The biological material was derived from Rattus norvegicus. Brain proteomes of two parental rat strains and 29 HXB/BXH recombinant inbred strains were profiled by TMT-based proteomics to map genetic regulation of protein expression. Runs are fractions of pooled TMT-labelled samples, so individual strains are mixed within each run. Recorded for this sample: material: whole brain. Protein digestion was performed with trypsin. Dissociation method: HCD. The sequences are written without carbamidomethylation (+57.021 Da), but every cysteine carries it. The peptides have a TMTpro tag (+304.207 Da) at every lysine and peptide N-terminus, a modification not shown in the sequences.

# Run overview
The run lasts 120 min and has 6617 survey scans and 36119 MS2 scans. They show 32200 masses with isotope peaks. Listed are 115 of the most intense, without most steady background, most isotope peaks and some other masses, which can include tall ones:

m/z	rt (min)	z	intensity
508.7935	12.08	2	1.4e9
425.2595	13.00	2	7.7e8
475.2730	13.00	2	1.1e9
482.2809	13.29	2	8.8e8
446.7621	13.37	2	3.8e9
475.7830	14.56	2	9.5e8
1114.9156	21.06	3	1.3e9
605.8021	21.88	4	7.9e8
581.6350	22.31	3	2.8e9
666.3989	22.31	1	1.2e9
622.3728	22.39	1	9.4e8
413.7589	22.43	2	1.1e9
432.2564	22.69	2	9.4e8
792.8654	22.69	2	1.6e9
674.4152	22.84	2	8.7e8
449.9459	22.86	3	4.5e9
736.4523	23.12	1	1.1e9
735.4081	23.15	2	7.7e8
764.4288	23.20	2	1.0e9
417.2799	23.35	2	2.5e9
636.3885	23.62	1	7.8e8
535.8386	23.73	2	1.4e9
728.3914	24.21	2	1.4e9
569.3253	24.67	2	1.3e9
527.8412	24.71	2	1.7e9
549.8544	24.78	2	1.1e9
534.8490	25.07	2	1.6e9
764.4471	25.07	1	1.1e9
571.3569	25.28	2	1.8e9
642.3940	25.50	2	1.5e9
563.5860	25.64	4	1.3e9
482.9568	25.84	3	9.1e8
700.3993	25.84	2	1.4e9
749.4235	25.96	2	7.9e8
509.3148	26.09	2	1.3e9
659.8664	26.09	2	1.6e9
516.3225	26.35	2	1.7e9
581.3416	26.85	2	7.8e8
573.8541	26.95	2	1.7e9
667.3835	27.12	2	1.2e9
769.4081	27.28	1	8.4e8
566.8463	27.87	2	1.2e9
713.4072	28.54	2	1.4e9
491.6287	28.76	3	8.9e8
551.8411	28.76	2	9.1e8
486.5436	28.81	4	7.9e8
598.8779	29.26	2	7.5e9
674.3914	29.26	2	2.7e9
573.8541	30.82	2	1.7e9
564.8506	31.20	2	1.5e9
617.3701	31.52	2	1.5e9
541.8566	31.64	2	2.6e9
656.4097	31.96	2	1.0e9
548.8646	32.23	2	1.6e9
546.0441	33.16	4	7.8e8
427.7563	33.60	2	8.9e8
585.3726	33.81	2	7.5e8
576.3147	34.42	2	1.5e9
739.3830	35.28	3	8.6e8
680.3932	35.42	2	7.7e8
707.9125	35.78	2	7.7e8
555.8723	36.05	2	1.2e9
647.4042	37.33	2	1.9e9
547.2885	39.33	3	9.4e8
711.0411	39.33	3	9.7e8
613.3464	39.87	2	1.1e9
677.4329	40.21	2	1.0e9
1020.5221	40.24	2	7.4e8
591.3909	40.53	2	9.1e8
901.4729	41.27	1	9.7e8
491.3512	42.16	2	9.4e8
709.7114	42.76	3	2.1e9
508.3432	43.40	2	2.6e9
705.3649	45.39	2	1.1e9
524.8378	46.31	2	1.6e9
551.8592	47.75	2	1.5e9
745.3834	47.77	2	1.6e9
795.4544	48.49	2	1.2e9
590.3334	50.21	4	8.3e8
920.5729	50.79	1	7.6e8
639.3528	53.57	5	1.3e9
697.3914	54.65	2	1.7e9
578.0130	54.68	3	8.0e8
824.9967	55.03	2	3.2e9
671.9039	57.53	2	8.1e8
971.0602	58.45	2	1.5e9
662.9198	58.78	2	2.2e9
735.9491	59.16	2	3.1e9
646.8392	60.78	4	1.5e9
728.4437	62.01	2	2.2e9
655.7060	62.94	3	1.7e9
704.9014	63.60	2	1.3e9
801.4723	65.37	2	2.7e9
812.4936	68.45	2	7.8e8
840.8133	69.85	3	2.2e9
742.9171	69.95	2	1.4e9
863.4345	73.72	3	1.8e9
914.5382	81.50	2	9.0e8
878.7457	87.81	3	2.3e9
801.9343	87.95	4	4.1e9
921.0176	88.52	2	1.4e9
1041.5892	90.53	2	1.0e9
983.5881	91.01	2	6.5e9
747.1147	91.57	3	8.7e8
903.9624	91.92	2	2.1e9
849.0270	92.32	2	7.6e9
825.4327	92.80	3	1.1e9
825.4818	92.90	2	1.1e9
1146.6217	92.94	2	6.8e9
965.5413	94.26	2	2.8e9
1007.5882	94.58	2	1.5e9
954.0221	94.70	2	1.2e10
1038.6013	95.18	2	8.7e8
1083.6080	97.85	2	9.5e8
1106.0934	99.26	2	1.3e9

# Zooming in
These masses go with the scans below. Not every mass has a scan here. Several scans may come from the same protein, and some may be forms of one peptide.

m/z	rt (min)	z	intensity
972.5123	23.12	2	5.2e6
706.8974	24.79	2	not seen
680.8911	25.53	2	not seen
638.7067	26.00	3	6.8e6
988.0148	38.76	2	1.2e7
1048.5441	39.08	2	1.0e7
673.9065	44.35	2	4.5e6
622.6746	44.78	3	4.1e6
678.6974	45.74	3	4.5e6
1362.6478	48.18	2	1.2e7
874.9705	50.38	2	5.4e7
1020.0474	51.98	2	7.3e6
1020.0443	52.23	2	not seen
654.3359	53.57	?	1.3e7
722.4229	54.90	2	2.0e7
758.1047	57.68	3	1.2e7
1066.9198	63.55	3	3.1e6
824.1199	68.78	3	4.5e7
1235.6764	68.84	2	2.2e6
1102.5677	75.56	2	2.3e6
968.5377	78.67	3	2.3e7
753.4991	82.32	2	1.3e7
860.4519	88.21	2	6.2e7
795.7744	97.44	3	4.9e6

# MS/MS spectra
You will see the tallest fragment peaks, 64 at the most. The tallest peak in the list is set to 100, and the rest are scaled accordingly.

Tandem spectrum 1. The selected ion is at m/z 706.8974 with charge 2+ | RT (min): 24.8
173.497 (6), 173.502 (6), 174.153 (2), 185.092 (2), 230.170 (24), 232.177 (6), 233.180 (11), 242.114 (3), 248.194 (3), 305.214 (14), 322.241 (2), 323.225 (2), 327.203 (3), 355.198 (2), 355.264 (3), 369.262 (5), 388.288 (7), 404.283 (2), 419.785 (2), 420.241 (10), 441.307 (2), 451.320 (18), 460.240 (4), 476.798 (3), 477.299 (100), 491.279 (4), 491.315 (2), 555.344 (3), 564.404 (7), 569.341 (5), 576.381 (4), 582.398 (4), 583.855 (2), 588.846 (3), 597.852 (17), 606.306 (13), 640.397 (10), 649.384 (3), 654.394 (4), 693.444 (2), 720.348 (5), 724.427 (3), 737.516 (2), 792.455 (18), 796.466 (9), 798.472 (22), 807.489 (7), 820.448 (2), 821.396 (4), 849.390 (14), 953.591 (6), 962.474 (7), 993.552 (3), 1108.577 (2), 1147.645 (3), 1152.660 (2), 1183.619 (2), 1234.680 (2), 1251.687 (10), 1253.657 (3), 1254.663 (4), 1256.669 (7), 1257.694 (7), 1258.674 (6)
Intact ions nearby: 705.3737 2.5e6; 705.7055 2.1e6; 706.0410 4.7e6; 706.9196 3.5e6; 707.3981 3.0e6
ID: DADNELK, 99%
Source protein: Metal transporter CNNM4 (Cnnm4, P0C588)
Peaks accounted for: 451.32 (y(1)) | 305.21 (intact tag) | 849.39 (b(5)) | 606.31 (b(3)) | 420.24 (b(1)) | 807.49 (y(4)) | 564.40 (y(2)) | 962.47 (b(6)) | 720.35 (b(4)) | 491.28 (b(2)) | 821.40 (a(5)) | 993.55 (y(6)) | 693.44 (y(3))

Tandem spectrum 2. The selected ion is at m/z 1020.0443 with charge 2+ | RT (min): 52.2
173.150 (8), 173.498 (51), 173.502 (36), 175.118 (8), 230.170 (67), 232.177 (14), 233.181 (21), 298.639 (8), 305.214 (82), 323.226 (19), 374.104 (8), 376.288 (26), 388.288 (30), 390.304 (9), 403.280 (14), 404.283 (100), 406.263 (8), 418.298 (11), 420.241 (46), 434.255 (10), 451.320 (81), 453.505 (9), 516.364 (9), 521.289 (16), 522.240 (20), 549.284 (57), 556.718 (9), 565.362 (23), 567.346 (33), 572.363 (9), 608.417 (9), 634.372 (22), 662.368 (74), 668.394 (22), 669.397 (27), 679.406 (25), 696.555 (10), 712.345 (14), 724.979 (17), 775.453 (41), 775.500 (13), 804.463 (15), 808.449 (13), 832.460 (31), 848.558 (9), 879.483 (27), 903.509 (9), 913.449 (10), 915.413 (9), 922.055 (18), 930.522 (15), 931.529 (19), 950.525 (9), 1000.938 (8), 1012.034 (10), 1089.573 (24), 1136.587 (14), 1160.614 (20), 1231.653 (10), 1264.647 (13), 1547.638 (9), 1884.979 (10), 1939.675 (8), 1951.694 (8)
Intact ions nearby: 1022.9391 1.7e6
ID: DELIQDAAAENNK, 99%
Source protein: Golgin B1 (Golgb1, G3V6A8)
Peaks accounted for: 305.21 (intact tag) | 451.32 (y(1)) | 662.37 (b(3)) | 549.28 (b(2)) | 420.24 (b(1)) | 775.45 (b(4)) | 879.48 (y(5)) | 679.41 (y(3)) | 1089.57 (b(7)) | 565.36 (y(2)) | 634.37 (a(3)) | 1160.61 (b(8)) | 521.29 (a(2)) | 1136.59 (y(8)) | 808.45 (y(4)) | 1264.65 (y(9)) | 1231.65 (b(9)) | 903.51 (b(5)) | 950.53 (y(6))

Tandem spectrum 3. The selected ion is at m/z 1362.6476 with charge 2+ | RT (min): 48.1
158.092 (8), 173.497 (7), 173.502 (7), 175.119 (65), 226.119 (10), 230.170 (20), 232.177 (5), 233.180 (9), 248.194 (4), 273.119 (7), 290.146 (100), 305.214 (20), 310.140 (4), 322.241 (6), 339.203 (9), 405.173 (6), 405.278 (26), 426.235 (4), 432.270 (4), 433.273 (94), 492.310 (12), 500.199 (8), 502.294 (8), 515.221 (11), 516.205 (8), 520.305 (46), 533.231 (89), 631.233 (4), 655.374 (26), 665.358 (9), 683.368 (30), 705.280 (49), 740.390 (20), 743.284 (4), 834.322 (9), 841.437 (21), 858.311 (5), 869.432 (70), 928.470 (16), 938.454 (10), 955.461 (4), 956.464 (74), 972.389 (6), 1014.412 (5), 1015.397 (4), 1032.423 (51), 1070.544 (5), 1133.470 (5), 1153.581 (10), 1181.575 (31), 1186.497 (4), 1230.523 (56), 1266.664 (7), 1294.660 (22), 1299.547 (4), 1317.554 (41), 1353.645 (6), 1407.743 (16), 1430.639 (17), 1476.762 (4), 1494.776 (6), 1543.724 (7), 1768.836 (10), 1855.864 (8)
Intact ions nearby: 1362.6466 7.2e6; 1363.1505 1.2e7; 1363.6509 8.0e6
ID: QSYGESPQLLSPTPTEGDQDDR, 99%
Source protein: Actin binding LIM protein family, member 2 (Ablim2, A0ABK0LSX6)
Peaks accounted for: 290.15 (y(2)) | 433.27 (b(1)) | 533.23 (y(4)) | 956.46 (b(6)) | 869.43 (b(5)) | 175.12 (y(1)) | 1230.52 (y(11)) | 1032.42 (y(9)) | 705.28 (y(6)) | 520.31 (b(2)) | 1317.55 (y(12)) | 1181.58 (b(8)) | 683.37 (b(3)) | 655.37 (a(3)) | 405.28 (a(1)) | 1294.66 (b(9)) | 841.44 (a(5)) | 740.39 (b(4)) | 305.21 (intact tag) | 1430.64 (y(13)) | 1407.74 (b(10)) | 928.47 (a(6)) | 492.31 (a(2)) | 515.22 (y(4)-H2O) | 226.12 (internal PQ) | 1768.84 (y(16)) | 1153.58 (a(8)) | 938.45 (b(6)-H2O) | 665.36 (b(3)-H2O) | 834.32 (y(7)) | 339.20 (internal PQL) | 502.29 (b(2)-H2O) | 158.09 (y(1)-NH3) | 1855.86 (y(17)) | 500.20 (internal PTEGD) | 516.21 (y(4)-NH3) | 1266.66 (a(9)) | 273.12 (y(2)-NH3) | 1543.72 (y(14)) | 1494.78 (b(11)) | 1353.65 (p-H2O^2) | 405.17 (y(3)) | 1133.47 (y(10)) | 1014.41 (y(9)-H2O) | 1476.76 (b(11)-H2O) | 1299.55 (y(12)-H2O) | 1015.40 (y(9)-NH3) | 426.24 (internal SPQL) | 631.23 (y(5)-NH3)

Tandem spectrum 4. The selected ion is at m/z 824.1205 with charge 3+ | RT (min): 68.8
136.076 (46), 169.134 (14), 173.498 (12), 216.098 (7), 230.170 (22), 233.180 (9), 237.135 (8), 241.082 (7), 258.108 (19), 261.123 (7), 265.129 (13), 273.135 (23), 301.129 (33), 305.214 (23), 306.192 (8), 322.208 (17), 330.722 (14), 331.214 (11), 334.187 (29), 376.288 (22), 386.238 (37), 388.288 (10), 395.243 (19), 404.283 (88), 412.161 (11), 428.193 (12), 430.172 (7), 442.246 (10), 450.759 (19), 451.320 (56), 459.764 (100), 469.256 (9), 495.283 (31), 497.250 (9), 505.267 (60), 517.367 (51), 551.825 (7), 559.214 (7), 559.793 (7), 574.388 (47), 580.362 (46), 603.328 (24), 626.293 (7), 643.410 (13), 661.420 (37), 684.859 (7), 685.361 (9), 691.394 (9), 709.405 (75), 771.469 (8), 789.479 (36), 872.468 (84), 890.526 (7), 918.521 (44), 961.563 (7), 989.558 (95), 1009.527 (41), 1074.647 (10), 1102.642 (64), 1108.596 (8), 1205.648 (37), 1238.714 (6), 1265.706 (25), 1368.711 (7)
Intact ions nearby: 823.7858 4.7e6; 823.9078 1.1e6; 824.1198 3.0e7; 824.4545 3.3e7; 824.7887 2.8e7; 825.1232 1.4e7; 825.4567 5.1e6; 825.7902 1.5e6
ID: VLGSQEALYPVHYEEK, 99%
Source protein: Amine oxidase [flavin-containing] A (Maoa, P21396)
Peaks accounted for: 989.56 (b(7)) | 404.28 (b(1)) | 872.47 (y(4)) | 709.41 (y(3)) | 1102.64 (b(8)) | 505.27 (y(5)^2) | 451.32 (y(1)) | 517.37 (b(2)) | 574.39 (b(3)) | 136.08 (immonium Y) | 580.36 (y(2)) | 918.52 (b(6)) | 1009.53 (y(5)) | 661.42 (b(4)) | 1205.65 (y(7)) | 789.48 (b(5)) | 301.13 (internal HY) | 334.19 (internal PVH) | 1265.71 (b(9)) | 603.33 (y(7)^2) | 305.21 (intact tag) | 273.14 (internal HY-CO) | 376.29 (a(1)) | 258.11 (internal QE) | 643.41 (b(4)-H2O) | 412.16 (internal HYE-H2O) | 1074.65 (a(8)) | 691.39 (y(3)-H2O) | 497.25 (internal YPVH) | 685.36 (y(8)^2+i) | 237.14 (internal VH) | 1108.60 (y(6)) | 771.47 (b(5)-H2O) | 216.10 (internal SQ) | 684.86 (y(8)^2) | 261.12 (internal YP) | 961.56 (a(7)) | 1368.71 (y(8)) | 430.17 (internal HYE) | 890.53 (a(6)) | 559.21 (internal HYEE) | 626.29 (internal PVHYE)

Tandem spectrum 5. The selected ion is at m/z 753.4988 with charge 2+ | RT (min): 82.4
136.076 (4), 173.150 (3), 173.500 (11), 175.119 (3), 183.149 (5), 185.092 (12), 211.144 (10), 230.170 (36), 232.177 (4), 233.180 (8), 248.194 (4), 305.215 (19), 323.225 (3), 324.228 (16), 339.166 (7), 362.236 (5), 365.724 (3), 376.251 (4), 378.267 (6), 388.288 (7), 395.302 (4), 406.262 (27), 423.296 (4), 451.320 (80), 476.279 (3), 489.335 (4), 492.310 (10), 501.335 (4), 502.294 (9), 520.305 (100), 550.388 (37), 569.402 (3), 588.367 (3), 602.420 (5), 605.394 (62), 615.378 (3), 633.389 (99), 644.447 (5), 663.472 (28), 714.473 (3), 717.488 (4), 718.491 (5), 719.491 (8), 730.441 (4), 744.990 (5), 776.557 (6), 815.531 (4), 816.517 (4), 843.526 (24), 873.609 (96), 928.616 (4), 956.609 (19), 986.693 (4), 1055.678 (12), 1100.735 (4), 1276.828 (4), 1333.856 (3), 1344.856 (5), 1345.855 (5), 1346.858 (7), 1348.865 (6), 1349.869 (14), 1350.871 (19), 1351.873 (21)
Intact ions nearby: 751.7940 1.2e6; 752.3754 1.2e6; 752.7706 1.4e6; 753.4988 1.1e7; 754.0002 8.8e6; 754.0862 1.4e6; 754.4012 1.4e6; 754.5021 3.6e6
ID: GSALPLVLK, 50%; alternatively GSLAPLLVK, 25%
Peaks accounted for (top candidate): 520.31 (b(3)) | 633.39 (b(4)) | 873.61 (y(5)) | 451.32 (y(1)) | 605.39 (a(4)) | 663.47 (y(3)) | 843.53 (b(6)) | 305.22 (intact tag) | 324.23 (internal LPL) | 1055.68 (b(8)) | 211.14 (internal LP) | 492.31 (a(3)) | 502.29 (b(3)-H2O) | 776.56 (y(4)) | 183.15 (internal LP-CO) | 362.24 (b(1)) | 744.99 (p-NH3^2) | 423.30 (internal LPLV) | 986.69 (y(6)) | 730.44 (b(5)) | 815.53 (a(6)) | 615.38 (b(4)-H2O)

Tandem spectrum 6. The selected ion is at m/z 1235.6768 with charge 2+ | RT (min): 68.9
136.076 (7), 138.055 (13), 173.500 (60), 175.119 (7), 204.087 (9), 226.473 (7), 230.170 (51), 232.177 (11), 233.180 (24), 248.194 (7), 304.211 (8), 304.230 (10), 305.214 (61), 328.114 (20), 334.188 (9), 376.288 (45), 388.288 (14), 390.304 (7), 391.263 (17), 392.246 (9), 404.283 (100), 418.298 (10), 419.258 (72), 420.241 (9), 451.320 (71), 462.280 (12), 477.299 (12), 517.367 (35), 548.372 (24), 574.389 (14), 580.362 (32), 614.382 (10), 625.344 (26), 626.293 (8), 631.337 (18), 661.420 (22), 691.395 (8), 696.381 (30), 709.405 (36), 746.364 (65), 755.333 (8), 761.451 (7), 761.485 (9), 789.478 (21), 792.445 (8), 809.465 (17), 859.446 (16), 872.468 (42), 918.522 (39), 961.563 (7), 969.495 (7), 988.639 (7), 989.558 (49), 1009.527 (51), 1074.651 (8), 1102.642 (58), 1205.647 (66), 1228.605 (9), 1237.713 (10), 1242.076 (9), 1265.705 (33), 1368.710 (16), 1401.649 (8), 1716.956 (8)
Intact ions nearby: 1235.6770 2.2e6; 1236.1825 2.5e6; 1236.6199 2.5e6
Same neutral mass as scan 4, in a different charge state and at about the same time. The peaks in common include that scan's b(9), y(1), y(2), y(3), y(4), y(5), y(7) and y(8).
ID: VLGSQEALYPVHYEEK, 99%
Source protein: Amine oxidase [flavin-containing] A (Maoa, P21396)
Peaks accounted for: 404.28 (b(1)) | 451.32 (y(1)) | 1205.65 (y(7)) | 305.21 (intact tag) | 1102.64 (b(8)) | 1009.53 (y(5)) | 989.56 (b(7)) | 376.29 (a(1)) | 872.47 (y(4)) | 918.52 (b(6)) | 709.41 (y(3)) | 517.37 (b(2)) | 1265.71 (b(9)) | 580.36 (y(2)) | 661.42 (b(4)) | 789.48 (b(5)) | 1368.71 (y(8)) | 574.39 (b(3)) | 1237.71 (a(9)) | 334.19 (internal PVH) | 761.49 (a(5)) | 691.40 (y(3)-H2O) | 1074.65 (a(8)) | 626.29 (internal PVHYE) | 755.33 (internal PVHYEE) | 961.56 (a(7)) | 136.08 (immonium Y)

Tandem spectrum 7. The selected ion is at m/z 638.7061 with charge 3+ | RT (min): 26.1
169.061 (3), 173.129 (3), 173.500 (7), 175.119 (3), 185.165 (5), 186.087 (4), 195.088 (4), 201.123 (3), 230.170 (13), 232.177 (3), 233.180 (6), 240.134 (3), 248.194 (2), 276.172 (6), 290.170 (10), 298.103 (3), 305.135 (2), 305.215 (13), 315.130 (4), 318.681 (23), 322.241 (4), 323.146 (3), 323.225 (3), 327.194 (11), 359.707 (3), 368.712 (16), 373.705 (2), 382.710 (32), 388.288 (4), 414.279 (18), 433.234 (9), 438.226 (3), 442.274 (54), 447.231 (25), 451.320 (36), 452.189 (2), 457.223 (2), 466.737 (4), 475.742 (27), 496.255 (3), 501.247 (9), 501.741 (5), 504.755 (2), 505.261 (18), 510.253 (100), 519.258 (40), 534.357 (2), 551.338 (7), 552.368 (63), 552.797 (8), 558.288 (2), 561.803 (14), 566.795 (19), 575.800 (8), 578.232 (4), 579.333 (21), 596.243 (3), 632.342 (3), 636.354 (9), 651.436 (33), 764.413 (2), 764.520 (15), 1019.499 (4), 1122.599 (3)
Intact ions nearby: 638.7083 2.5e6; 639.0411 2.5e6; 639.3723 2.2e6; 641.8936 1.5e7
ID: HHGQEGSILVTK, 99%
Source protein: Mannose-1-phosphate guanylyltransferase catalytic subunit beta (Gmppb, A6I329)
Peaks accounted for: 510.25 (b(7)-H2O^2) | 552.37 (y(2)) | 442.27 (b(1)) | 519.26 (b(7)^2) | 451.32 (y(1)) | 651.44 (y(3)) | 382.71 (b(4)^2) | 475.74 (b(6)^2) | 447.23 (b(5)^2) | 318.68 (b(3)^2) | 579.33 (b(2)) | 566.80 (b(8)-H2O^2) | 414.28 (a(1)) | 764.52 (y(4)) | 305.22 (intact tag) | 290.17 (b(2)^2) | 636.35 (b(3)) | 575.80 (b(8)^2) | 551.34 (a(2)) | 1019.50 (b(7)-H2O) | 186.09 (internal GQ) | 466.74 (b(6)-H2O^2) | 195.09 (internal HG) | 315.13 (internal GQE) | 323.15 (internal HGQ) | 173.13 (internal SI-CO) | 201.12 (internal SI) | 438.23 (b(5)-H2O^2) | 632.34 (b(9)^2) | 373.71 (b(4)-H2O^2) | 534.36 (y(2)-H2O) | 764.41 (b(4)) | 452.19 (internal HGQE)

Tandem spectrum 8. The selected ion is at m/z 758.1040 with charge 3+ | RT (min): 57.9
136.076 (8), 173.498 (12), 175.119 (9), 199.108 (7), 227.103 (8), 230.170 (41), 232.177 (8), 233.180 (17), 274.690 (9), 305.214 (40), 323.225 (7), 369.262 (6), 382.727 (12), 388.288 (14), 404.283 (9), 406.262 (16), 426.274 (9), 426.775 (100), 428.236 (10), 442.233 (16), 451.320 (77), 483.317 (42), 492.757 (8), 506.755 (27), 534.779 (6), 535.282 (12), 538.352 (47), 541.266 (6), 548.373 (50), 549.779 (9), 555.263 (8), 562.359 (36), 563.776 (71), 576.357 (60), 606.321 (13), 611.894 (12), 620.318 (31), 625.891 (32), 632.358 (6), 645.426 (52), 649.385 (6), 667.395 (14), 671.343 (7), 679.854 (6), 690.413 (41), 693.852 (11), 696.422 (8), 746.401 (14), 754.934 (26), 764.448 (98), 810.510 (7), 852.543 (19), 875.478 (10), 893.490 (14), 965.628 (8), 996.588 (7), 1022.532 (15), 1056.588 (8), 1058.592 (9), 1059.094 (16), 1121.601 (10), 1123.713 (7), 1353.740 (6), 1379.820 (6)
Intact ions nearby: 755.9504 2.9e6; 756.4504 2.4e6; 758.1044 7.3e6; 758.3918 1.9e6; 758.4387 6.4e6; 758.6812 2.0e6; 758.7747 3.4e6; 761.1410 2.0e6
ID: KDIWVEEPESK, 99%
Source protein: Amine oxidase [flavin-containing] A (Maoa, P21396)
Peaks accounted for: 426.78 (b(2)^2) | 764.45 (y(4)) | 451.32 (y(1)) | 576.36 (b(4)^2) | 538.35 (y(2)) | 483.32 (b(3)^2) | 690.41 (b(6)^2) | 305.21 (intact tag) | 625.89 (b(5)^2) | 754.93 (b(7)^2) | 852.54 (b(2)) | 1022.53 (y(6)) | 893.49 (y(5)) | 667.40 (y(3)) | 382.73 (y(4)^2) | 1121.60 (y(7)) | 875.48 (y(5)-H2O) | 227.10 (internal EP) | 965.63 (b(3)) | 199.11 (internal EP-CO) | 649.39 (y(3)-H2O) | 369.26 (b(1)^2) | 1379.82 (b(6))

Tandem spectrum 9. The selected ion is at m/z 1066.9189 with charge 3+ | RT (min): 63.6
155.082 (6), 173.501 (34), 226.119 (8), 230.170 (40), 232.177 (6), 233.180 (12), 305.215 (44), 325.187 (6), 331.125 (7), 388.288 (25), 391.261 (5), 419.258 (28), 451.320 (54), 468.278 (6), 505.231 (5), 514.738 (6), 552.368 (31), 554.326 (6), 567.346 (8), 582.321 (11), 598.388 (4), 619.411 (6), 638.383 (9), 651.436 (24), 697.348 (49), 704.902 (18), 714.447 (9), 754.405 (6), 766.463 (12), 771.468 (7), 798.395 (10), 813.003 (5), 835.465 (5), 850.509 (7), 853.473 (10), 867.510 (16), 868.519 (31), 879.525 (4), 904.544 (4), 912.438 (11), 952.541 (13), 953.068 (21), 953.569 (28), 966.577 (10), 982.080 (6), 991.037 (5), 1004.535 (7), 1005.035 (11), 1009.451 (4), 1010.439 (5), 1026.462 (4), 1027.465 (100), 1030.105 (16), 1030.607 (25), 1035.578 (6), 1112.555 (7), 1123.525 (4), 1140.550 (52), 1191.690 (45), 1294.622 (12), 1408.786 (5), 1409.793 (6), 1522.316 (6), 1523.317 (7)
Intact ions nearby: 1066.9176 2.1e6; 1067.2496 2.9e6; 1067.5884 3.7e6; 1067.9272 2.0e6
ID: NYDTNDLPGPPSKPQVTDVTK, 99%
Source protein: Roundabout guidance receptor 2 (Robo2, A0ABK0LCL0)
Peaks accounted for: 1027.47 (b(6)) | 451.32 (y(1)) | 1140.55 (b(7)) | 697.35 (b(3)) | 1191.69 (y(8)) | 305.22 (intact tag) | 552.37 (y(2)) | 868.52 (internal PGPPSK) | 953.57 (y(12)^2+i) | 419.26 (b(1)) | 1030.61 (y(14)^2+i) | 651.44 (y(3)) | 953.07 (y(12)^2) | 1030.11 (y(14)^2) | 867.51 (y(5)) | 1294.62 (b(9)) | 766.46 (y(4)) | 1005.04 (b(13)^2+i) | 582.32 (b(2)) | 912.44 (b(5)) | 798.40 (b(4)) | 966.58 (y(6)) | 714.45 (internal PPSK) | 226.12 (internal PQ) | 1112.56 (a(7)) | 1004.54 (b(13)^2) | 331.13 (internal DTN) | 325.19 (internal PQV) | 554.33 (a(2)) | 155.08 (internal PG) | 391.26 (a(1)) | 1010.44 (b(6)-NH3) | 1123.53 (b(7)-NH3) | 1009.45 (b(6)-H2O) | 904.54 (y(11)^2)

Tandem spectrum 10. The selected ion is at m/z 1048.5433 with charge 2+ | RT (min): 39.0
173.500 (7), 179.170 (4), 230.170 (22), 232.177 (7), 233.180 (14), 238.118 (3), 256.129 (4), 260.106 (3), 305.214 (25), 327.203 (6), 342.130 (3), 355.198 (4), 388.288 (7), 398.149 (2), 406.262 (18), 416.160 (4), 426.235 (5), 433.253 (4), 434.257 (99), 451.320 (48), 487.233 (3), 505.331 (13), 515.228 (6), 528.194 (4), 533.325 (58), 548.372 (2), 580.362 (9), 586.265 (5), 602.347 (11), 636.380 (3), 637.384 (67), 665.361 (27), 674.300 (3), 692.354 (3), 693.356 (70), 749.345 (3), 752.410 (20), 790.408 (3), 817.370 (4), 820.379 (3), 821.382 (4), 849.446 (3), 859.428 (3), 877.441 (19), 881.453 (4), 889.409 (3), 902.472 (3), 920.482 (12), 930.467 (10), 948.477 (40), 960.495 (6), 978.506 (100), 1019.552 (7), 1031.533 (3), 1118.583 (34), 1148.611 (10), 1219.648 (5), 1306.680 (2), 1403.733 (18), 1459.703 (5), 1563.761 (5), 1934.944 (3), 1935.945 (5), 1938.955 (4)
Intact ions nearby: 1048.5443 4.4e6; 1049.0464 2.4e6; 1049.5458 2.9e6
ID: EVCPSAVAPEDGEK, 99%
Source protein: Autophagy protein 5 (Atg5, Q3MQ06)
Peaks accounted for: 978.51 (y(6)) | 434.26 (b(1)) | 693.36 (b(3)) | 637.38 (y(3)) | 533.33 (b(2)) | 451.32 (y(1)) | 948.48 (b(6)) | 1118.58 (b(8)) | 665.36 (a(3)) | 305.21 (intact tag) | 752.41 (y(4)) | 877.44 (b(5)) | 406.26 (a(1)) | 1403.73 (y(11)) | 505.33 (a(2)) | 920.48 (a(6)) | 1148.61 (y(8)) | 930.47 (b(6)-H2O) | 580.36 (y(2)) | 960.50 (y(6)-H2O) | 1459.70 (b(11)) | 1219.65 (y(9)) | 1563.76 (y(12)) | 426.24 (internal PSAVA) | 256.13 (internal PSA) | 881.45 (y(5)) | 355.20 (internal PSAV) | 528.19 (internal PEDGE) | 416.16 (internal CPSA) | 859.43 (b(5)-H2O) | 1031.53 (y(7)-H2O) | 238.12 (internal PSA-H2O) | 790.41 (b(4)) | 849.45 (a(5)) | 260.11 (internal VC) | 342.13 (internal PED) | 1306.68 (y(10))

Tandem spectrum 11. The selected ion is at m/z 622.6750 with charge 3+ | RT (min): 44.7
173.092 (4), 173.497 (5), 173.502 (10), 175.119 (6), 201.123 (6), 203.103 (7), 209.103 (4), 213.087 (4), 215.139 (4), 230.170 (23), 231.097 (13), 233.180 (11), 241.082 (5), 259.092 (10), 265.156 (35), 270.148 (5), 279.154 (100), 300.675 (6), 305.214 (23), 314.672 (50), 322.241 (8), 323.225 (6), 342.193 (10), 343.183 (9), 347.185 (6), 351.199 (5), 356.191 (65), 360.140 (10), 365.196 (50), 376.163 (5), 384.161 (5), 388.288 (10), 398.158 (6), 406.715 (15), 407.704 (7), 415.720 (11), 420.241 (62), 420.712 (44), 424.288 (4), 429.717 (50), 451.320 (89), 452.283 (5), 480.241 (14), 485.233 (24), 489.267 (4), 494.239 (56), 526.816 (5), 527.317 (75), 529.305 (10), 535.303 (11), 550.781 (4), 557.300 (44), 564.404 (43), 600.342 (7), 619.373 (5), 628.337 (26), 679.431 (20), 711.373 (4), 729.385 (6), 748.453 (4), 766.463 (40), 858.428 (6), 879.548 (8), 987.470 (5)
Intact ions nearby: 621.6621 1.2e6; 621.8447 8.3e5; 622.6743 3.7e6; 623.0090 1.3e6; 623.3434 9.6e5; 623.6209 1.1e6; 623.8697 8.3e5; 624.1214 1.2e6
ID: DHATEELSDLK, 99%
Source protein: Golgin B1 (Golgb1, G3V6A8)
Peaks accounted for: 279.15 (b(2)^2) | 451.32 (y(1)) | 356.19 (b(4)-H2O^2) | 420.24 (b(1)) | 494.24 (b(6)^2) | 314.67 (b(3)^2) | 365.20 (b(4)^2) | 429.72 (b(5)^2) | 557.30 (b(2)) | 420.71 (b(5)-H2O^2) | 564.40 (y(2)) | 766.46 (y(4)) | 628.34 (b(3)) | 485.23 (b(6)-H2O^2) | 305.21 (intact tag) | 679.43 (y(3)) | 231.10 (internal TE) | 529.31 (a(2)) | 259.09 (internal EE) | 360.14 (internal TEE) | 879.55 (y(5)) | 600.34 (a(3)) | 203.10 (internal TE-CO) | 201.12 (internal LS) | 729.39 (b(4)) | 858.43 (b(5)) | 241.08 (internal EE-H2O) | 270.15 (b(2)-H2O^2) | 987.47 (b(6)) | 173.09 (internal AT) | 748.45 (y(4)-H2O) | 711.37 (b(4)-H2O) | 550.78 (b(7)^2) | 209.10 (internal HA) | 213.09 (internal TE-H2O)

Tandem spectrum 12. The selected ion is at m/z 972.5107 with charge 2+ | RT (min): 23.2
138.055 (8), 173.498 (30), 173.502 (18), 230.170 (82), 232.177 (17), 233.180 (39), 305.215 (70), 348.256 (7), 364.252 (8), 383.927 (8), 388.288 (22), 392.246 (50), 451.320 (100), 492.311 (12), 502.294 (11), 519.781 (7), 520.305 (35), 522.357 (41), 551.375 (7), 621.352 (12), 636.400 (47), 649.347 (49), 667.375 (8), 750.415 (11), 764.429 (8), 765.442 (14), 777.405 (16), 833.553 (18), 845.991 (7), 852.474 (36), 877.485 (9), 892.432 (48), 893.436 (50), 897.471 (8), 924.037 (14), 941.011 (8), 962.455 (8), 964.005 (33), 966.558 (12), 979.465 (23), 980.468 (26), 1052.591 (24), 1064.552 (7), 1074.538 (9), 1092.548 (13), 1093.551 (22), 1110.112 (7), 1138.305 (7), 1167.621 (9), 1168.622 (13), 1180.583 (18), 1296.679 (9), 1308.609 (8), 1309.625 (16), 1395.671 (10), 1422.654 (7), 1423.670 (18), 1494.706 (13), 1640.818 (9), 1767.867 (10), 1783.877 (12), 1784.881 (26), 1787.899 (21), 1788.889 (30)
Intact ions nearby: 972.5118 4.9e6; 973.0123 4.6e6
ID: SQEQDSLSENAK, 99%
Source protein: Golgin B1 (Golgb1, G3V6A8)
Peaks accounted for: 451.32 (y(1)) | 305.22 (intact tag) | 392.25 (b(1)) | 893.44 (b(5)+i) | 649.35 (b(3)) | 892.43 (b(5)) | 636.40 (y(3)) | 522.36 (y(2)) | 852.47 (y(5)) | 520.31 (b(2)) | 964.01 (p-NH3^2) | 980.47 (b(6)+i) | 1052.59 (y(7)) | 979.47 (b(6)) | 777.41 (b(4)) | 765.44 (y(4)) | 1168.62 (y(8)+i) | 1092.55 (b(7)) | 492.31 (a(2)) | 621.35 (a(3)) | 502.29 (b(2)-H2O) | 1167.62 (y(8)) | 1074.54 (b(7)-H2O) | 364.25 (a(1)) | 1064.55 (a(7)) | 1422.65 (b(10))

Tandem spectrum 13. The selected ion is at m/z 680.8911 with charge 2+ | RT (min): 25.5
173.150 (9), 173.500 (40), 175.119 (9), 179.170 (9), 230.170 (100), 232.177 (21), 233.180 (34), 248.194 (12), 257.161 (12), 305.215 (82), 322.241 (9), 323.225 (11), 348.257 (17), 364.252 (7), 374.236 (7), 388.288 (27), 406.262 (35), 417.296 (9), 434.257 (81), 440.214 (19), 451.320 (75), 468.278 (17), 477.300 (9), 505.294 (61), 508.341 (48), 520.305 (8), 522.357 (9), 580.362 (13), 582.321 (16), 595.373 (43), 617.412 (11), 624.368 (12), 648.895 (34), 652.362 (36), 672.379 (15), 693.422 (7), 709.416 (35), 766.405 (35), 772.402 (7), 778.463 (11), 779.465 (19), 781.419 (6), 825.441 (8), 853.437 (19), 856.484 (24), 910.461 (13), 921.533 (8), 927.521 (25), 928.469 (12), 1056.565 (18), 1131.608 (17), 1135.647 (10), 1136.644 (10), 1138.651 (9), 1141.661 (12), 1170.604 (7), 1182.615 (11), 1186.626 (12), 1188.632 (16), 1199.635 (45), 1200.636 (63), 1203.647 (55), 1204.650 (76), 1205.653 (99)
ID: EAFNSGK, 99%
Source protein: Aldehyde dehydrogenase, dimeric NADP-preferring (Aldh3a1, P11883)
Peaks accounted for: 305.22 (intact tag) | 434.26 (b(1)) | 451.32 (y(1)) | 505.29 (b(2)) | 508.34 (y(2)) | 595.37 (y(3)) | 652.36 (b(3)) | 709.42 (y(4)) | 406.26 (a(1)) | 766.41 (b(4)) | 927.52 (y(6)) | 856.48 (y(5)) | 853.44 (b(5)) | 672.38 (p-NH3^2) | 910.46 (b(6)) | 624.37 (a(3)) | 477.30 (a(2)) | 825.44 (a(5))

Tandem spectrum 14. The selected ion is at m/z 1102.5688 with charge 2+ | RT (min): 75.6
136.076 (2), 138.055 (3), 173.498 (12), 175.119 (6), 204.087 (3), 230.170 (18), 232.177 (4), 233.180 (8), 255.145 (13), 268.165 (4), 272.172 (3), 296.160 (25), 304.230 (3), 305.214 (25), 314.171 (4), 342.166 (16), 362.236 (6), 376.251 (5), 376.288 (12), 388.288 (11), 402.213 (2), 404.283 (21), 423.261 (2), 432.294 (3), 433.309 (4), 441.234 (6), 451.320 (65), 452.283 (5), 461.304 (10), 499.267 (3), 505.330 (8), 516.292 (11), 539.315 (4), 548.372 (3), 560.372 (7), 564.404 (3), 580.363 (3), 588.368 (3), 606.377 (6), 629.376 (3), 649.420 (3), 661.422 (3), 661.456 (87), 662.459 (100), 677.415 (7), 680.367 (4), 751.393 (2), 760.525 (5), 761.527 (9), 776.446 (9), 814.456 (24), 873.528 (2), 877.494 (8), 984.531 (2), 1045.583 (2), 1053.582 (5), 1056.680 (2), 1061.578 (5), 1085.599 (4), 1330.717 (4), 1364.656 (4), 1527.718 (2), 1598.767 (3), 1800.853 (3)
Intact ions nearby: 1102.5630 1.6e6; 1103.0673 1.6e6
ID: VTTAYGSYQDANIPFPR, 99%
Source protein: WD repeat domain 59 (Wdr59, A0A8I6G9F8)
Peaks accounted for: 305.21 (intact tag) | 814.46 (y(7)) | 404.28 (b(1)) | 255.15 (y(2)-NH3) | 376.29 (a(1)) | 516.29 (y(4)) | 505.33 (b(2)) | 677.42 (b(4)) | 175.12 (y(1)) | 606.38 (b(3)) | 1364.66 (y(12)) | 1800.85 (y(16)) | 629.38 (y(5)) | 499.27 (y(4)-NH3) | 272.17 (y(2)) | 1598.77 (y(14)) | 649.42 (a(4)) | 588.37 (b(3)-H2O) | 402.21 (y(3)-NH3) | 136.08 (immonium Y) | 984.53 (b(7)) | 1527.72 (y(13))

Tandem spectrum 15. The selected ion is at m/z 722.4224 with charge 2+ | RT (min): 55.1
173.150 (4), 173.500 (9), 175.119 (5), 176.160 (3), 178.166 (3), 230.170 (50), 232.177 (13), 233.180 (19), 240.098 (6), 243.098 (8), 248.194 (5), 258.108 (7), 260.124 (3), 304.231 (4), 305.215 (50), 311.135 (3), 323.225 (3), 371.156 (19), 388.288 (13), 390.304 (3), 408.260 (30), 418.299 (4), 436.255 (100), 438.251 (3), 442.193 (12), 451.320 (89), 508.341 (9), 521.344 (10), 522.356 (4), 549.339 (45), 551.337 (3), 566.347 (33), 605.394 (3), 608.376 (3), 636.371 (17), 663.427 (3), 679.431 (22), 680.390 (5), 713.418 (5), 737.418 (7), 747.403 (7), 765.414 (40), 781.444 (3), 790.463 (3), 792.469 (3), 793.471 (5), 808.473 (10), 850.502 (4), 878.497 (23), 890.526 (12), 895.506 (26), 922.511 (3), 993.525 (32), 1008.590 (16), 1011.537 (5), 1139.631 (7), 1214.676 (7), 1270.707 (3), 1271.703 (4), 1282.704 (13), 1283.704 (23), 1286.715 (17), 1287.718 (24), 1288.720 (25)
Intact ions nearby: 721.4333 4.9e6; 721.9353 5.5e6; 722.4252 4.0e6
ID: MISEIDK, 99%
Source protein: Centrin 2 (Cetn2, G3V9W0)
Peaks accounted for: 436.26 (b(1)) | 451.32 (y(1)) | 305.22 (intact tag) | 549.34 (b(2)) | 765.41 (b(4)) | 566.35 (y(2)) | 993.53 (b(6)) | 408.26 (a(1)) | 895.51 (y(5)) | 878.50 (b(5)) | 679.43 (y(3)) | 636.37 (b(3)) | 1008.59 (y(6)) | 808.47 (y(4)) | 521.34 (a(2)) | 747.40 (b(4)-H2O) | 737.42 (a(4)) | 713.42 (p-H2O^2) | 850.50 (a(5)) | 790.46 (y(4)-H2O) | 608.38 (a(3))

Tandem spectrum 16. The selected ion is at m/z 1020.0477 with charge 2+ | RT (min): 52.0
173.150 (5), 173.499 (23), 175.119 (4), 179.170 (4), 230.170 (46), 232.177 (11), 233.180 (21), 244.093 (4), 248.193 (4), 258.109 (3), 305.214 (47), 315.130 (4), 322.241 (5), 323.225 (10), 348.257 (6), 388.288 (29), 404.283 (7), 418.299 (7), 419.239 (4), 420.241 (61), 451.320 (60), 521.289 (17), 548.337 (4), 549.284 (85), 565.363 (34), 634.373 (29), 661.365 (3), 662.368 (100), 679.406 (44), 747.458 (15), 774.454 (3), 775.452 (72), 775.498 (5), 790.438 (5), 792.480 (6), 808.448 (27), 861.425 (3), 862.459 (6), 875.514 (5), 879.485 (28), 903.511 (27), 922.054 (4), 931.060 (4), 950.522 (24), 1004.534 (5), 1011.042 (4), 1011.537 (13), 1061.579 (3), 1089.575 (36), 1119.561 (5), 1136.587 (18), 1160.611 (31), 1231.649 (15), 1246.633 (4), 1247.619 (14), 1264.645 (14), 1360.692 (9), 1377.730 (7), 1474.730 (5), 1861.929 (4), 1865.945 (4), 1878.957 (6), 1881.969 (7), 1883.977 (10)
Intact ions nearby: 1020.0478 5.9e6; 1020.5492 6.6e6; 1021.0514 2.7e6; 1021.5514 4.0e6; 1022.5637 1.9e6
The same precursor as scan 2 and at about the same time. Recurring here: scan 2's y(1), y(2), y(3), y(4), y(5), y(6), y(8) and y(9).
ID: DELIQDAAAENNK, 99%
Source protein: Golgin B1 (Golgb1, G3V6A8)
Peaks accounted for: 662.37 (b(3)) | 549.28 (b(2)) | 775.45 (b(4)) | 420.24 (b(1)) | 451.32 (y(1)) | 305.21 (intact tag) | 679.41 (y(3)) | 1089.58 (b(7)) | 565.36 (y(2)) | 1160.61 (b(8)) | 634.37 (a(3)) | 879.49 (y(5)) | 808.45 (y(4)) | 903.51 (b(5)) | 950.52 (y(6)) | 1136.59 (y(8)) | 521.29 (a(2)) | 1231.65 (b(9)) | 747.46 (a(4)) | 1247.62 (y(9)-NH3) | 1264.65 (y(9)) | 1011.54 (p-NH3^2) | 1360.69 (b(10)) | 1377.73 (y(10)) | 862.46 (y(5)-NH3) | 1004.53 (y(7)-NH3) | 790.44 (y(4)-H2O) | 1119.56 (y(8)-NH3) | 875.51 (a(5)) | 1474.73 (b(11)) | 244.09 (internal QD) | 548.34 (y(2)-NH3) | 315.13 (internal QDA) | 1246.63 (y(9)-H2O) | 1011.04 (p-H2O^2) | 1061.58 (a(7)) | 258.11 (internal DAA)

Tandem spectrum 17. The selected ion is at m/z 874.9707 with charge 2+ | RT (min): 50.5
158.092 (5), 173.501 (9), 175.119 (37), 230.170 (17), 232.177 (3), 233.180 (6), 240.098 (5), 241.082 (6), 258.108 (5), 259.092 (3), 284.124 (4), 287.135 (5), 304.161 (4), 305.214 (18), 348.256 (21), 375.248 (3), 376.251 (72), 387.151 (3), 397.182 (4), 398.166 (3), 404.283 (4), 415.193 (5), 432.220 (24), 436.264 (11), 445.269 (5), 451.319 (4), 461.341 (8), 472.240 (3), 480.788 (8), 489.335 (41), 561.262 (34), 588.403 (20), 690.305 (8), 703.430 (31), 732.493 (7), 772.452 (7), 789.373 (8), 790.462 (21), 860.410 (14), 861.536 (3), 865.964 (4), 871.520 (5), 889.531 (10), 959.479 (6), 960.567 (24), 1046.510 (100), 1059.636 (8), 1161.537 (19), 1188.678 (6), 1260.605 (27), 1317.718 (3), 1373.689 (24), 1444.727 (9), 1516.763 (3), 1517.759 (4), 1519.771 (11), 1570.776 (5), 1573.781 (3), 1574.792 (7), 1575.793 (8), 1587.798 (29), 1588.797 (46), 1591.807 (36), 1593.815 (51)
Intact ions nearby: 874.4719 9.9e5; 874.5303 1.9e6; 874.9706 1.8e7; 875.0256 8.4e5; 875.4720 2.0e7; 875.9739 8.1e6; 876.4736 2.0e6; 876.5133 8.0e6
ID: AIVDSVAVEEQER, 99%
Source protein: EFR3 homolog B (Efr3b, A0A8I5ZM57)
Peaks accounted for: 1046.51 (y(9)) | 376.25 (b(1)) | 489.34 (b(2)) | 175.12 (y(1)) | 561.26 (y(4)) | 703.43 (b(4)) | 1260.61 (y(11)) | 1373.69 (y(12)) | 432.22 (y(3)) | 960.57 (b(7)) | 348.26 (a(1)) | 790.46 (b(5)) | 588.40 (b(3)) | 1161.54 (y(10)) | 305.21 (intact tag) | 860.41 (y(7)) | 889.53 (b(6)) | 690.31 (y(5)) | 461.34 (a(2)) | 1059.64 (b(8)) | 789.37 (y(6)) | 772.45 (b(5)-H2O) | 1188.68 (b(9)) | 241.08 (internal EE-H2O) | 959.48 (y(8)) | 415.19 (y(3)-NH3) | 871.52 (b(6)-H2O) | 287.14 (y(2)-NH3) | 158.09 (y(1)-NH3) | 240.10 (internal EQ-H2O) | 258.11 (internal EQ) | 865.96 (p-H2O^2) | 304.16 (y(2)) | 861.54 (a(6)) | 387.15 (internal EEQ) | 259.09 (internal EE) | 1317.72 (b(10))

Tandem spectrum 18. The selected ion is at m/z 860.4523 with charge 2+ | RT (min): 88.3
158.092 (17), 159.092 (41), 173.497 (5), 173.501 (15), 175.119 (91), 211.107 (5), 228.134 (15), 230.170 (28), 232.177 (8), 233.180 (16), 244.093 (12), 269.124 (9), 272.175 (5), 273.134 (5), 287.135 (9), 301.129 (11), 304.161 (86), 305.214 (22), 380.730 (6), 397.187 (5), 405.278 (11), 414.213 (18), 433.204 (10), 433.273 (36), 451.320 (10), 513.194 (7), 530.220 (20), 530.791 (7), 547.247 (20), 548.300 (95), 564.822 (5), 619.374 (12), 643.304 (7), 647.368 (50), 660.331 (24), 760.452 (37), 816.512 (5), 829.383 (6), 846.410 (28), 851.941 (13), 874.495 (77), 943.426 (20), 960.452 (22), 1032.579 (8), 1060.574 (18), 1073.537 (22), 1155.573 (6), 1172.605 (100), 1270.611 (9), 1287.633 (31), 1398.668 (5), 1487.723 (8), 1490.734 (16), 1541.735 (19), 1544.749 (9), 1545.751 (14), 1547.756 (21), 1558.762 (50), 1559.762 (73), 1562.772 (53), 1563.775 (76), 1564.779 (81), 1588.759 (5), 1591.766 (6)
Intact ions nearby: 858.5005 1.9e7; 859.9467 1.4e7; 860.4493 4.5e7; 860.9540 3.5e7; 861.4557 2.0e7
ID: QDVLNWLNEER, 99%
Source protein: Protein phosphatase 6, regulatory subunit 3 (Ppp6r3, A0ABK0LZ23)
Peaks accounted for: 1172.61 (y(9)) | 548.30 (b(2)) | 175.12 (y(1)) | 304.16 (y(2)) | 874.50 (b(5)) | 647.37 (b(3)) | 159.09 (immonium W) | 760.45 (b(4)) | 433.27 (b(1)) | 1287.63 (y(10)) | 846.41 (y(6)) | 660.33 (y(5)) | 305.21 (intact tag) | 1073.54 (y(8)) | 960.45 (y(7)) | 547.25 (y(4)) | 943.43 (y(7)-NH3) | 530.22 (y(4)-NH3) | 414.21 (internal LNW) | 1060.57 (b(6)) | 158.09 (y(1)-NH3) | 228.13 (internal LN) | 851.94 (p-NH3^2) | 619.37 (a(3)) | 244.09 (internal NE) | 301.13 (internal NW) | 405.28 (a(1)) | 433.20 (y(3)) | 287.14 (y(2)-NH3) | 1270.61 (y(10)-NH3) | 1032.58 (a(6)) | 643.30 (y(5)-NH3) | 1155.57 (y(9)-NH3) | 829.38 (y(6)-NH3) | 273.13 (internal NW-CO)

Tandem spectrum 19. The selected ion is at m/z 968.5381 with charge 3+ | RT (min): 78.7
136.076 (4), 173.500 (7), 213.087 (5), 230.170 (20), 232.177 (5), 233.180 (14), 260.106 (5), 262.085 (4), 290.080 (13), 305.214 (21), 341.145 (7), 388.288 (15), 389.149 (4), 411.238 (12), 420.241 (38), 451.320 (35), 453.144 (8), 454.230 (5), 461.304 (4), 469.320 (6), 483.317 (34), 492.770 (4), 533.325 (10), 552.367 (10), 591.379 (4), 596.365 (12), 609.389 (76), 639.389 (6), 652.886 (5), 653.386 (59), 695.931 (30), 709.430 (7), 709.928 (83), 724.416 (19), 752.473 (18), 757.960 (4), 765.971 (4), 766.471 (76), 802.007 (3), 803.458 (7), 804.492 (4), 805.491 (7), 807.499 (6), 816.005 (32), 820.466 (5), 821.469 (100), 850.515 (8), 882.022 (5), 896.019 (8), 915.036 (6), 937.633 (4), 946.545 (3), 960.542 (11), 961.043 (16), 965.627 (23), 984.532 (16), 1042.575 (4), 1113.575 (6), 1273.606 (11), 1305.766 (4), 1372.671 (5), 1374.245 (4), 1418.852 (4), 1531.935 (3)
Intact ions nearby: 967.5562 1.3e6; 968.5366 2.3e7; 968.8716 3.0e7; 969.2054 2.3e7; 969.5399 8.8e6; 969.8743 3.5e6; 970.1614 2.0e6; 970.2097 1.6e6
ID: DIKPENLLVCEYPDGTK, 99%
Source protein: Serine/threonine-protein kinase DCLK2 (Dclk2, Q5MPA9)
Peaks accounted for: 821.47 (y(5)) | 709.93 (b(7)^2) | 609.39 (y(3)) | 766.47 (b(8)^2) | 653.39 (b(6)^2) | 420.24 (b(1)) | 451.32 (y(1)) | 483.32 (b(3)^2) | 816.01 (b(9)^2) | 965.63 (b(3)) | 305.21 (intact tag) | 724.42 (y(4)) | 961.04 (b(11)^2+i) | 984.53 (y(6)) | 290.08 (internal CE) | 596.37 (b(5)^2) | 411.24 (y(5)^2) | 960.54 (b(11)^2) | 1273.61 (y(8)) | 533.33 (b(2)) | 552.37 (y(2)) | 896.02 (b(10)^2) | 453.14 (internal CEY) | 803.46 (y(5)-H2O) | 341.15 (internal PEN) | 807.50 (b(9)-NH3^2) | 1113.58 (y(7)) | 1372.67 (y(9)) | 213.09 (internal PD) | 454.23 (internal PENL) | 260.11 (internal VC) | 262.09 (internal CE-CO) | 389.15 (internal VCE) | 136.08 (immonium Y) | 591.38 (y(3)-H2O) | 1305.77 (b(6)) | 937.63 (a(3)) | 492.77 (y(6)^2) | 757.96 (b(8)-NH3^2) | 1418.85 (b(7)) | 1531.94 (b(8))

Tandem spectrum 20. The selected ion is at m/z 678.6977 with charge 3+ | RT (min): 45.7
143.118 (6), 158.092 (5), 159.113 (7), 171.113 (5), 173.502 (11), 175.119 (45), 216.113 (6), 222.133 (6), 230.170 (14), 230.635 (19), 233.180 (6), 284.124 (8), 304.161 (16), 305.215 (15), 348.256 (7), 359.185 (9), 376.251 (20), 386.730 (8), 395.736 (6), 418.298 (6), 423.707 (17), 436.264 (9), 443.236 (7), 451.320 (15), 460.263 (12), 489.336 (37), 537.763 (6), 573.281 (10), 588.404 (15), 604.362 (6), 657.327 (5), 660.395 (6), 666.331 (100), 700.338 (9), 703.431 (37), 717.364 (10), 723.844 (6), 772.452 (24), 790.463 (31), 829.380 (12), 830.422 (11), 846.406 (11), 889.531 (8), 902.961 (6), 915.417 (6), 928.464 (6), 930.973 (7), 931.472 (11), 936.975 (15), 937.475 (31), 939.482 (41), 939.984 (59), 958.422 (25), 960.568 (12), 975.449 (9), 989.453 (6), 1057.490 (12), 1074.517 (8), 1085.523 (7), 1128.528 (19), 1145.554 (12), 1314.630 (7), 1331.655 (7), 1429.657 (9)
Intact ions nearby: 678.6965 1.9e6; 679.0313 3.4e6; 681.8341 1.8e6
Compared with scan 17, this peptide measures about 285.14 Da heavier. Shared peaks include that scan's b(2), b(3), b(4), b(5), b(6), b(7), y(1) and y(2). Shifted by that mass: that scan's y(3) to 717.36 (y(5) here), y(4) to 846.41 (y(6) here), y(5) to 975.45 (y(7) here), y(6) to 1074.52 (y(8) here), y(7) to 1145.55 (y(9) here).
ID: AIVDSVAVEEQERER, 99%
Source protein: EFR3 homolog B (Efr3b, A0A8I5ZM57)
Peaks accounted for: 666.33 (y(11)^2) | 175.12 (y(1)) | 489.34 (b(2)) | 703.43 (b(4)) | 790.46 (b(5)) | 958.42 (y(7)-NH3) | 772.45 (b(5)-H2O) | 376.25 (b(1)) | 1128.53 (y(9)-NH3) | 230.64 (y(3)^2) | 423.71 (y(6)^2) | 304.16 (y(2)) | 588.40 (b(3)) | 305.22 (intact tag) | 1145.55 (y(9)) | 1057.49 (y(8)-NH3) | 460.26 (y(3)) | 960.57 (b(7)) | 829.38 (y(6)-NH3) | 846.41 (y(6)) | 573.28 (y(9)^2) | 717.36 (y(5)) | 1429.66 (y(12)-NH3) | 975.45 (y(7)) | 359.19 (y(5)^2) | 700.34 (y(5)-NH3) | 1074.52 (y(8)) | 889.53 (b(6)) | 348.26 (a(1)) | 443.24 (y(3)-NH3) | 1331.66 (y(11)) | 1314.63 (y(11)-NH3) | 723.84 (y(12)^2) | 537.76 (y(8)^2) | 143.12 (internal VA-CO) | 158.09 (y(1)-NH3) | 171.11 (internal VA) | 657.33 (y(11)-H2O^2)

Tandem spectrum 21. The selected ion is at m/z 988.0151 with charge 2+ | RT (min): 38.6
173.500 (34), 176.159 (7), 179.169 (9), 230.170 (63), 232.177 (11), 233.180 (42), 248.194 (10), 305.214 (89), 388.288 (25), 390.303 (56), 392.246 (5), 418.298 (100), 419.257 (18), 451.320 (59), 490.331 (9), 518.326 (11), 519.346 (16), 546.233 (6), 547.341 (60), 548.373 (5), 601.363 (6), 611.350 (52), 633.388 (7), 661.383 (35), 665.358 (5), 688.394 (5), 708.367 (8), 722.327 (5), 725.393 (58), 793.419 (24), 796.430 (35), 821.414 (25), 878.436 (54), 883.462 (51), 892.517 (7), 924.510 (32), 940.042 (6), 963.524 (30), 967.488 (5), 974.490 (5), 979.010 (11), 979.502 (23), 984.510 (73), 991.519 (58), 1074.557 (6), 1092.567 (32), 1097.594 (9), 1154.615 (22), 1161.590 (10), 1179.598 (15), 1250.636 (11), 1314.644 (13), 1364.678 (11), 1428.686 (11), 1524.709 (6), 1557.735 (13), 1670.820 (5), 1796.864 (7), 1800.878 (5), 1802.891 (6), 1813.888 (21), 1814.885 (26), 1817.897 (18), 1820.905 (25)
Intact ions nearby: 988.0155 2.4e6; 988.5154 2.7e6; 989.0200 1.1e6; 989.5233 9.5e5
ID: LENCGITSANCK, 99%
Source protein: Ribonuclease inhibitor (Rnh1, P29315)
Peaks accounted for: 418.30 (b(1)) | 305.21 (intact tag) | 984.51 (y(6)) | 547.34 (b(2)) | 451.32 (y(1)) | 725.39 (y(3)) | 991.52 (b(6)) | 390.30 (a(1)) | 878.44 (b(5)) | 611.35 (y(2)) | 883.46 (y(5)) | 661.38 (b(3)) | 796.43 (y(4)) | 1092.57 (b(7)) | 963.52 (a(6)) | 821.41 (b(4)) | 793.42 (a(4)) | 979.50 (p-NH3^2) | 1154.62 (y(8)) | 519.35 (a(2)) | 1179.60 (b(8)) | 1557.74 (y(11)) | 1314.64 (y(9)) | 979.01 (p-H2O^2) | 1364.68 (b(10)) | 1428.69 (y(10)) | 1250.64 (b(9)) | 1161.59 (b(8)-H2O) | 1097.59 (y(7)) | 708.37 (y(3)-NH3) | 633.39 (a(3)) | 1524.71 (b(11)) | 1074.56 (b(7)-H2O) | 974.49 (b(6)-NH3) | 967.49 (y(6)-NH3)

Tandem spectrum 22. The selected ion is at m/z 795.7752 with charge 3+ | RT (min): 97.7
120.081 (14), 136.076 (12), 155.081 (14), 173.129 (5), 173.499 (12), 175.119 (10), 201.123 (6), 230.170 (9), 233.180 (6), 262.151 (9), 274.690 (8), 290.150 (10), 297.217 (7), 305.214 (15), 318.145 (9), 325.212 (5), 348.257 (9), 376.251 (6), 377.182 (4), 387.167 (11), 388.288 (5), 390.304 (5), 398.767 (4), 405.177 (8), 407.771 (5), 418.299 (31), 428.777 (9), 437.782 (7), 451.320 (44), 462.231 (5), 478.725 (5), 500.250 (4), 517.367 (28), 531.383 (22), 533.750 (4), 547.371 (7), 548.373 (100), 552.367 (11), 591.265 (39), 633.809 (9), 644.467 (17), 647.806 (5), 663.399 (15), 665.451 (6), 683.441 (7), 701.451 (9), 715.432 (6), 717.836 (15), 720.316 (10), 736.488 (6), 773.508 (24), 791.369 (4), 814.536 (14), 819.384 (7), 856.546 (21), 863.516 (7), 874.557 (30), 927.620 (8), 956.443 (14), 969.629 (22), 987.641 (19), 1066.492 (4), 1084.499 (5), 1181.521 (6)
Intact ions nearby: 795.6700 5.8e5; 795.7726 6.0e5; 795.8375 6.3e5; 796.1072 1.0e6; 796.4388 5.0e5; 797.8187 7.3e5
ID: IVPSLLFNLQHVEEAESR, 99%
Source protein: EFR3 homolog B (Efr3b, A0A8I5ZM57)
Peaks accounted for: 418.30 (b(1)) | 517.37 (b(2)) | 305.21 (intact tag) | 956.44 (y(8)) | 814.54 (b(5)) | 120.08 (immonium F) | 720.32 (y(6)) | 175.12 (y(1)) | 262.15 (y(2)) | 701.45 (b(4)) | 927.62 (b(6)) | 683.44 (b(4)-H2O) | 819.38 (y(7)) | 462.23 (y(4)) | 647.81 (y(11)-NH3^2) | 390.30 (a(1)) | 1084.50 (y(9)) | 478.73 (y(8)^2) | 533.75 (y(9)-H2O^2) | 1066.49 (y(9)-H2O)

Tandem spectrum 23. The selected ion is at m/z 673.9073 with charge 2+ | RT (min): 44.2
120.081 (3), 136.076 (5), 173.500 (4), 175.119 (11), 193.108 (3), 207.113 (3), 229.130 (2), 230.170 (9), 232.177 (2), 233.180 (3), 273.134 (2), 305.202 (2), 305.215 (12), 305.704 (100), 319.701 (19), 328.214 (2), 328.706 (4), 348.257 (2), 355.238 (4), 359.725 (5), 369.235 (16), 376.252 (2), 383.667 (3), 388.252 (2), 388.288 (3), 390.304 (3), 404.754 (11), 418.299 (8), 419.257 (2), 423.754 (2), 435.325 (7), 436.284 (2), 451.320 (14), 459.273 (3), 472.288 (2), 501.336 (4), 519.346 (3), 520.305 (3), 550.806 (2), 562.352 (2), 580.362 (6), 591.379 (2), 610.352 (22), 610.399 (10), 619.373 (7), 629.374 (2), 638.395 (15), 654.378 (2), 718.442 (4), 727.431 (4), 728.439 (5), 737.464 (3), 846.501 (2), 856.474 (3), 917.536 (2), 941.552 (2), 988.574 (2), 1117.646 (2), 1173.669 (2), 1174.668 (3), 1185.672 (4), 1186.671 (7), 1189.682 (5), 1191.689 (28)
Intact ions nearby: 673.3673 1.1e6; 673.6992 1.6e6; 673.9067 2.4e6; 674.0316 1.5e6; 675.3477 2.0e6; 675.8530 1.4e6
ID: TNVVQAAIAR, 90%
Source protein: Inositol polyphosphate-5-phosphatase F (Inpp5f, A0A8I5ZLP4)
Peaks accounted for: 305.22 (intact tag) | 175.12 (y(1)) | 619.37 (b(3)) | 728.44 (y(7)) | 718.44 (b(4)) | 520.31 (b(2)) | 229.13 (y(2)-NH3) | 988.57 (b(7)) | 846.50 (b(5)) | 591.38 (a(3)) | 917.54 (b(6)) | 941.55 (y(9)) | 629.37 (y(6))

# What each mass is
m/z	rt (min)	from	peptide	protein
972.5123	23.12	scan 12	SQEQDSLSENAK	Golgb1
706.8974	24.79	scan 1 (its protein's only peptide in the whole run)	DADNELK	Cnnm4 (rests on one peptide)
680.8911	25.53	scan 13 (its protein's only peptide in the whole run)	EAFNSGK	Aldh3a1 (rests on one peptide)
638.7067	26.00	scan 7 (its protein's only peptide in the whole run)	HHGQEGSILVTK	Gmppb (rests on one peptide)
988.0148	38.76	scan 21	LENCGITSANCK	Rnh1
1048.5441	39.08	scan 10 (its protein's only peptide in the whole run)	EVCPSAVAPEDGEK	Atg5 (rests on one peptide)
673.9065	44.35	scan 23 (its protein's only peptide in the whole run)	TNVVQAAIAR	Inpp5f (rests on one peptide)
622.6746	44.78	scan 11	DHATEELSDLK	Golgb1
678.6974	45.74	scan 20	AIVDSVAVEEQERER	Efr3b
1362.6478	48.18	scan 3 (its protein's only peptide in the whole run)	QSYGESPQLLSPTPTEGDQDDR	Ablim2 (rests on one peptide)
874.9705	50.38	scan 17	AIVDSVAVEEQER	Efr3b
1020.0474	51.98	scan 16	DELIQDAAAENNK	Golgb1
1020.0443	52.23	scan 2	DELIQDAAAENNK	Golgb1
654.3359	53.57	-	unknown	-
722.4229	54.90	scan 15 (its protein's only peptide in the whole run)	MISEIDK	Cetn2 (rests on one peptide)
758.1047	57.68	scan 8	KDIWVEEPESK	Maoa
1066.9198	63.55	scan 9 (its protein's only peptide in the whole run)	NYDTNDLPGPPSKPQVTDVTK	Robo2 (rests on one peptide)
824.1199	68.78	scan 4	VLGSQEALYPVHYEEK	Maoa
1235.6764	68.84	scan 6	VLGSQEALYPVHYEEK	Maoa
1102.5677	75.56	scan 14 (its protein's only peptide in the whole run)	VTTAYGSYQDANIPFPR	Wdr59 (rests on one peptide)
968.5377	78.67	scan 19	DIKPENLLVCEYPDGTK	Dclk2
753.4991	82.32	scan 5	GSALPLVLK (only a guess)	-
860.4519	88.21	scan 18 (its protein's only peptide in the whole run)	QDVLNWLNEER	Ppp6r3 (rests on one peptide)
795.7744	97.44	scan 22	IVPSLLFNLQHVEEAESR	Efr3b

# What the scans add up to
- Scans 2, 11, 12 and 16: 3 peptides of Golgin B1 (Golgb1, G3V6A8). These scans cover residues 1774-1785, 2472-2484 and 2718-2728 of its 3228 residues.
- Scans 4, 6 and 8: 2 peptides of Amine oxidase [flavin-containing] A (Maoa, P21396). These scans cover residues 380-395 and 469-479 of its 526 residues.
- Scans 17, 20 and 22: 3 peptides of EFR3 homolog B (Efr3b, A0A8I5ZM57). These scans cover residues 196-213 and 729-743 of its 817 residues.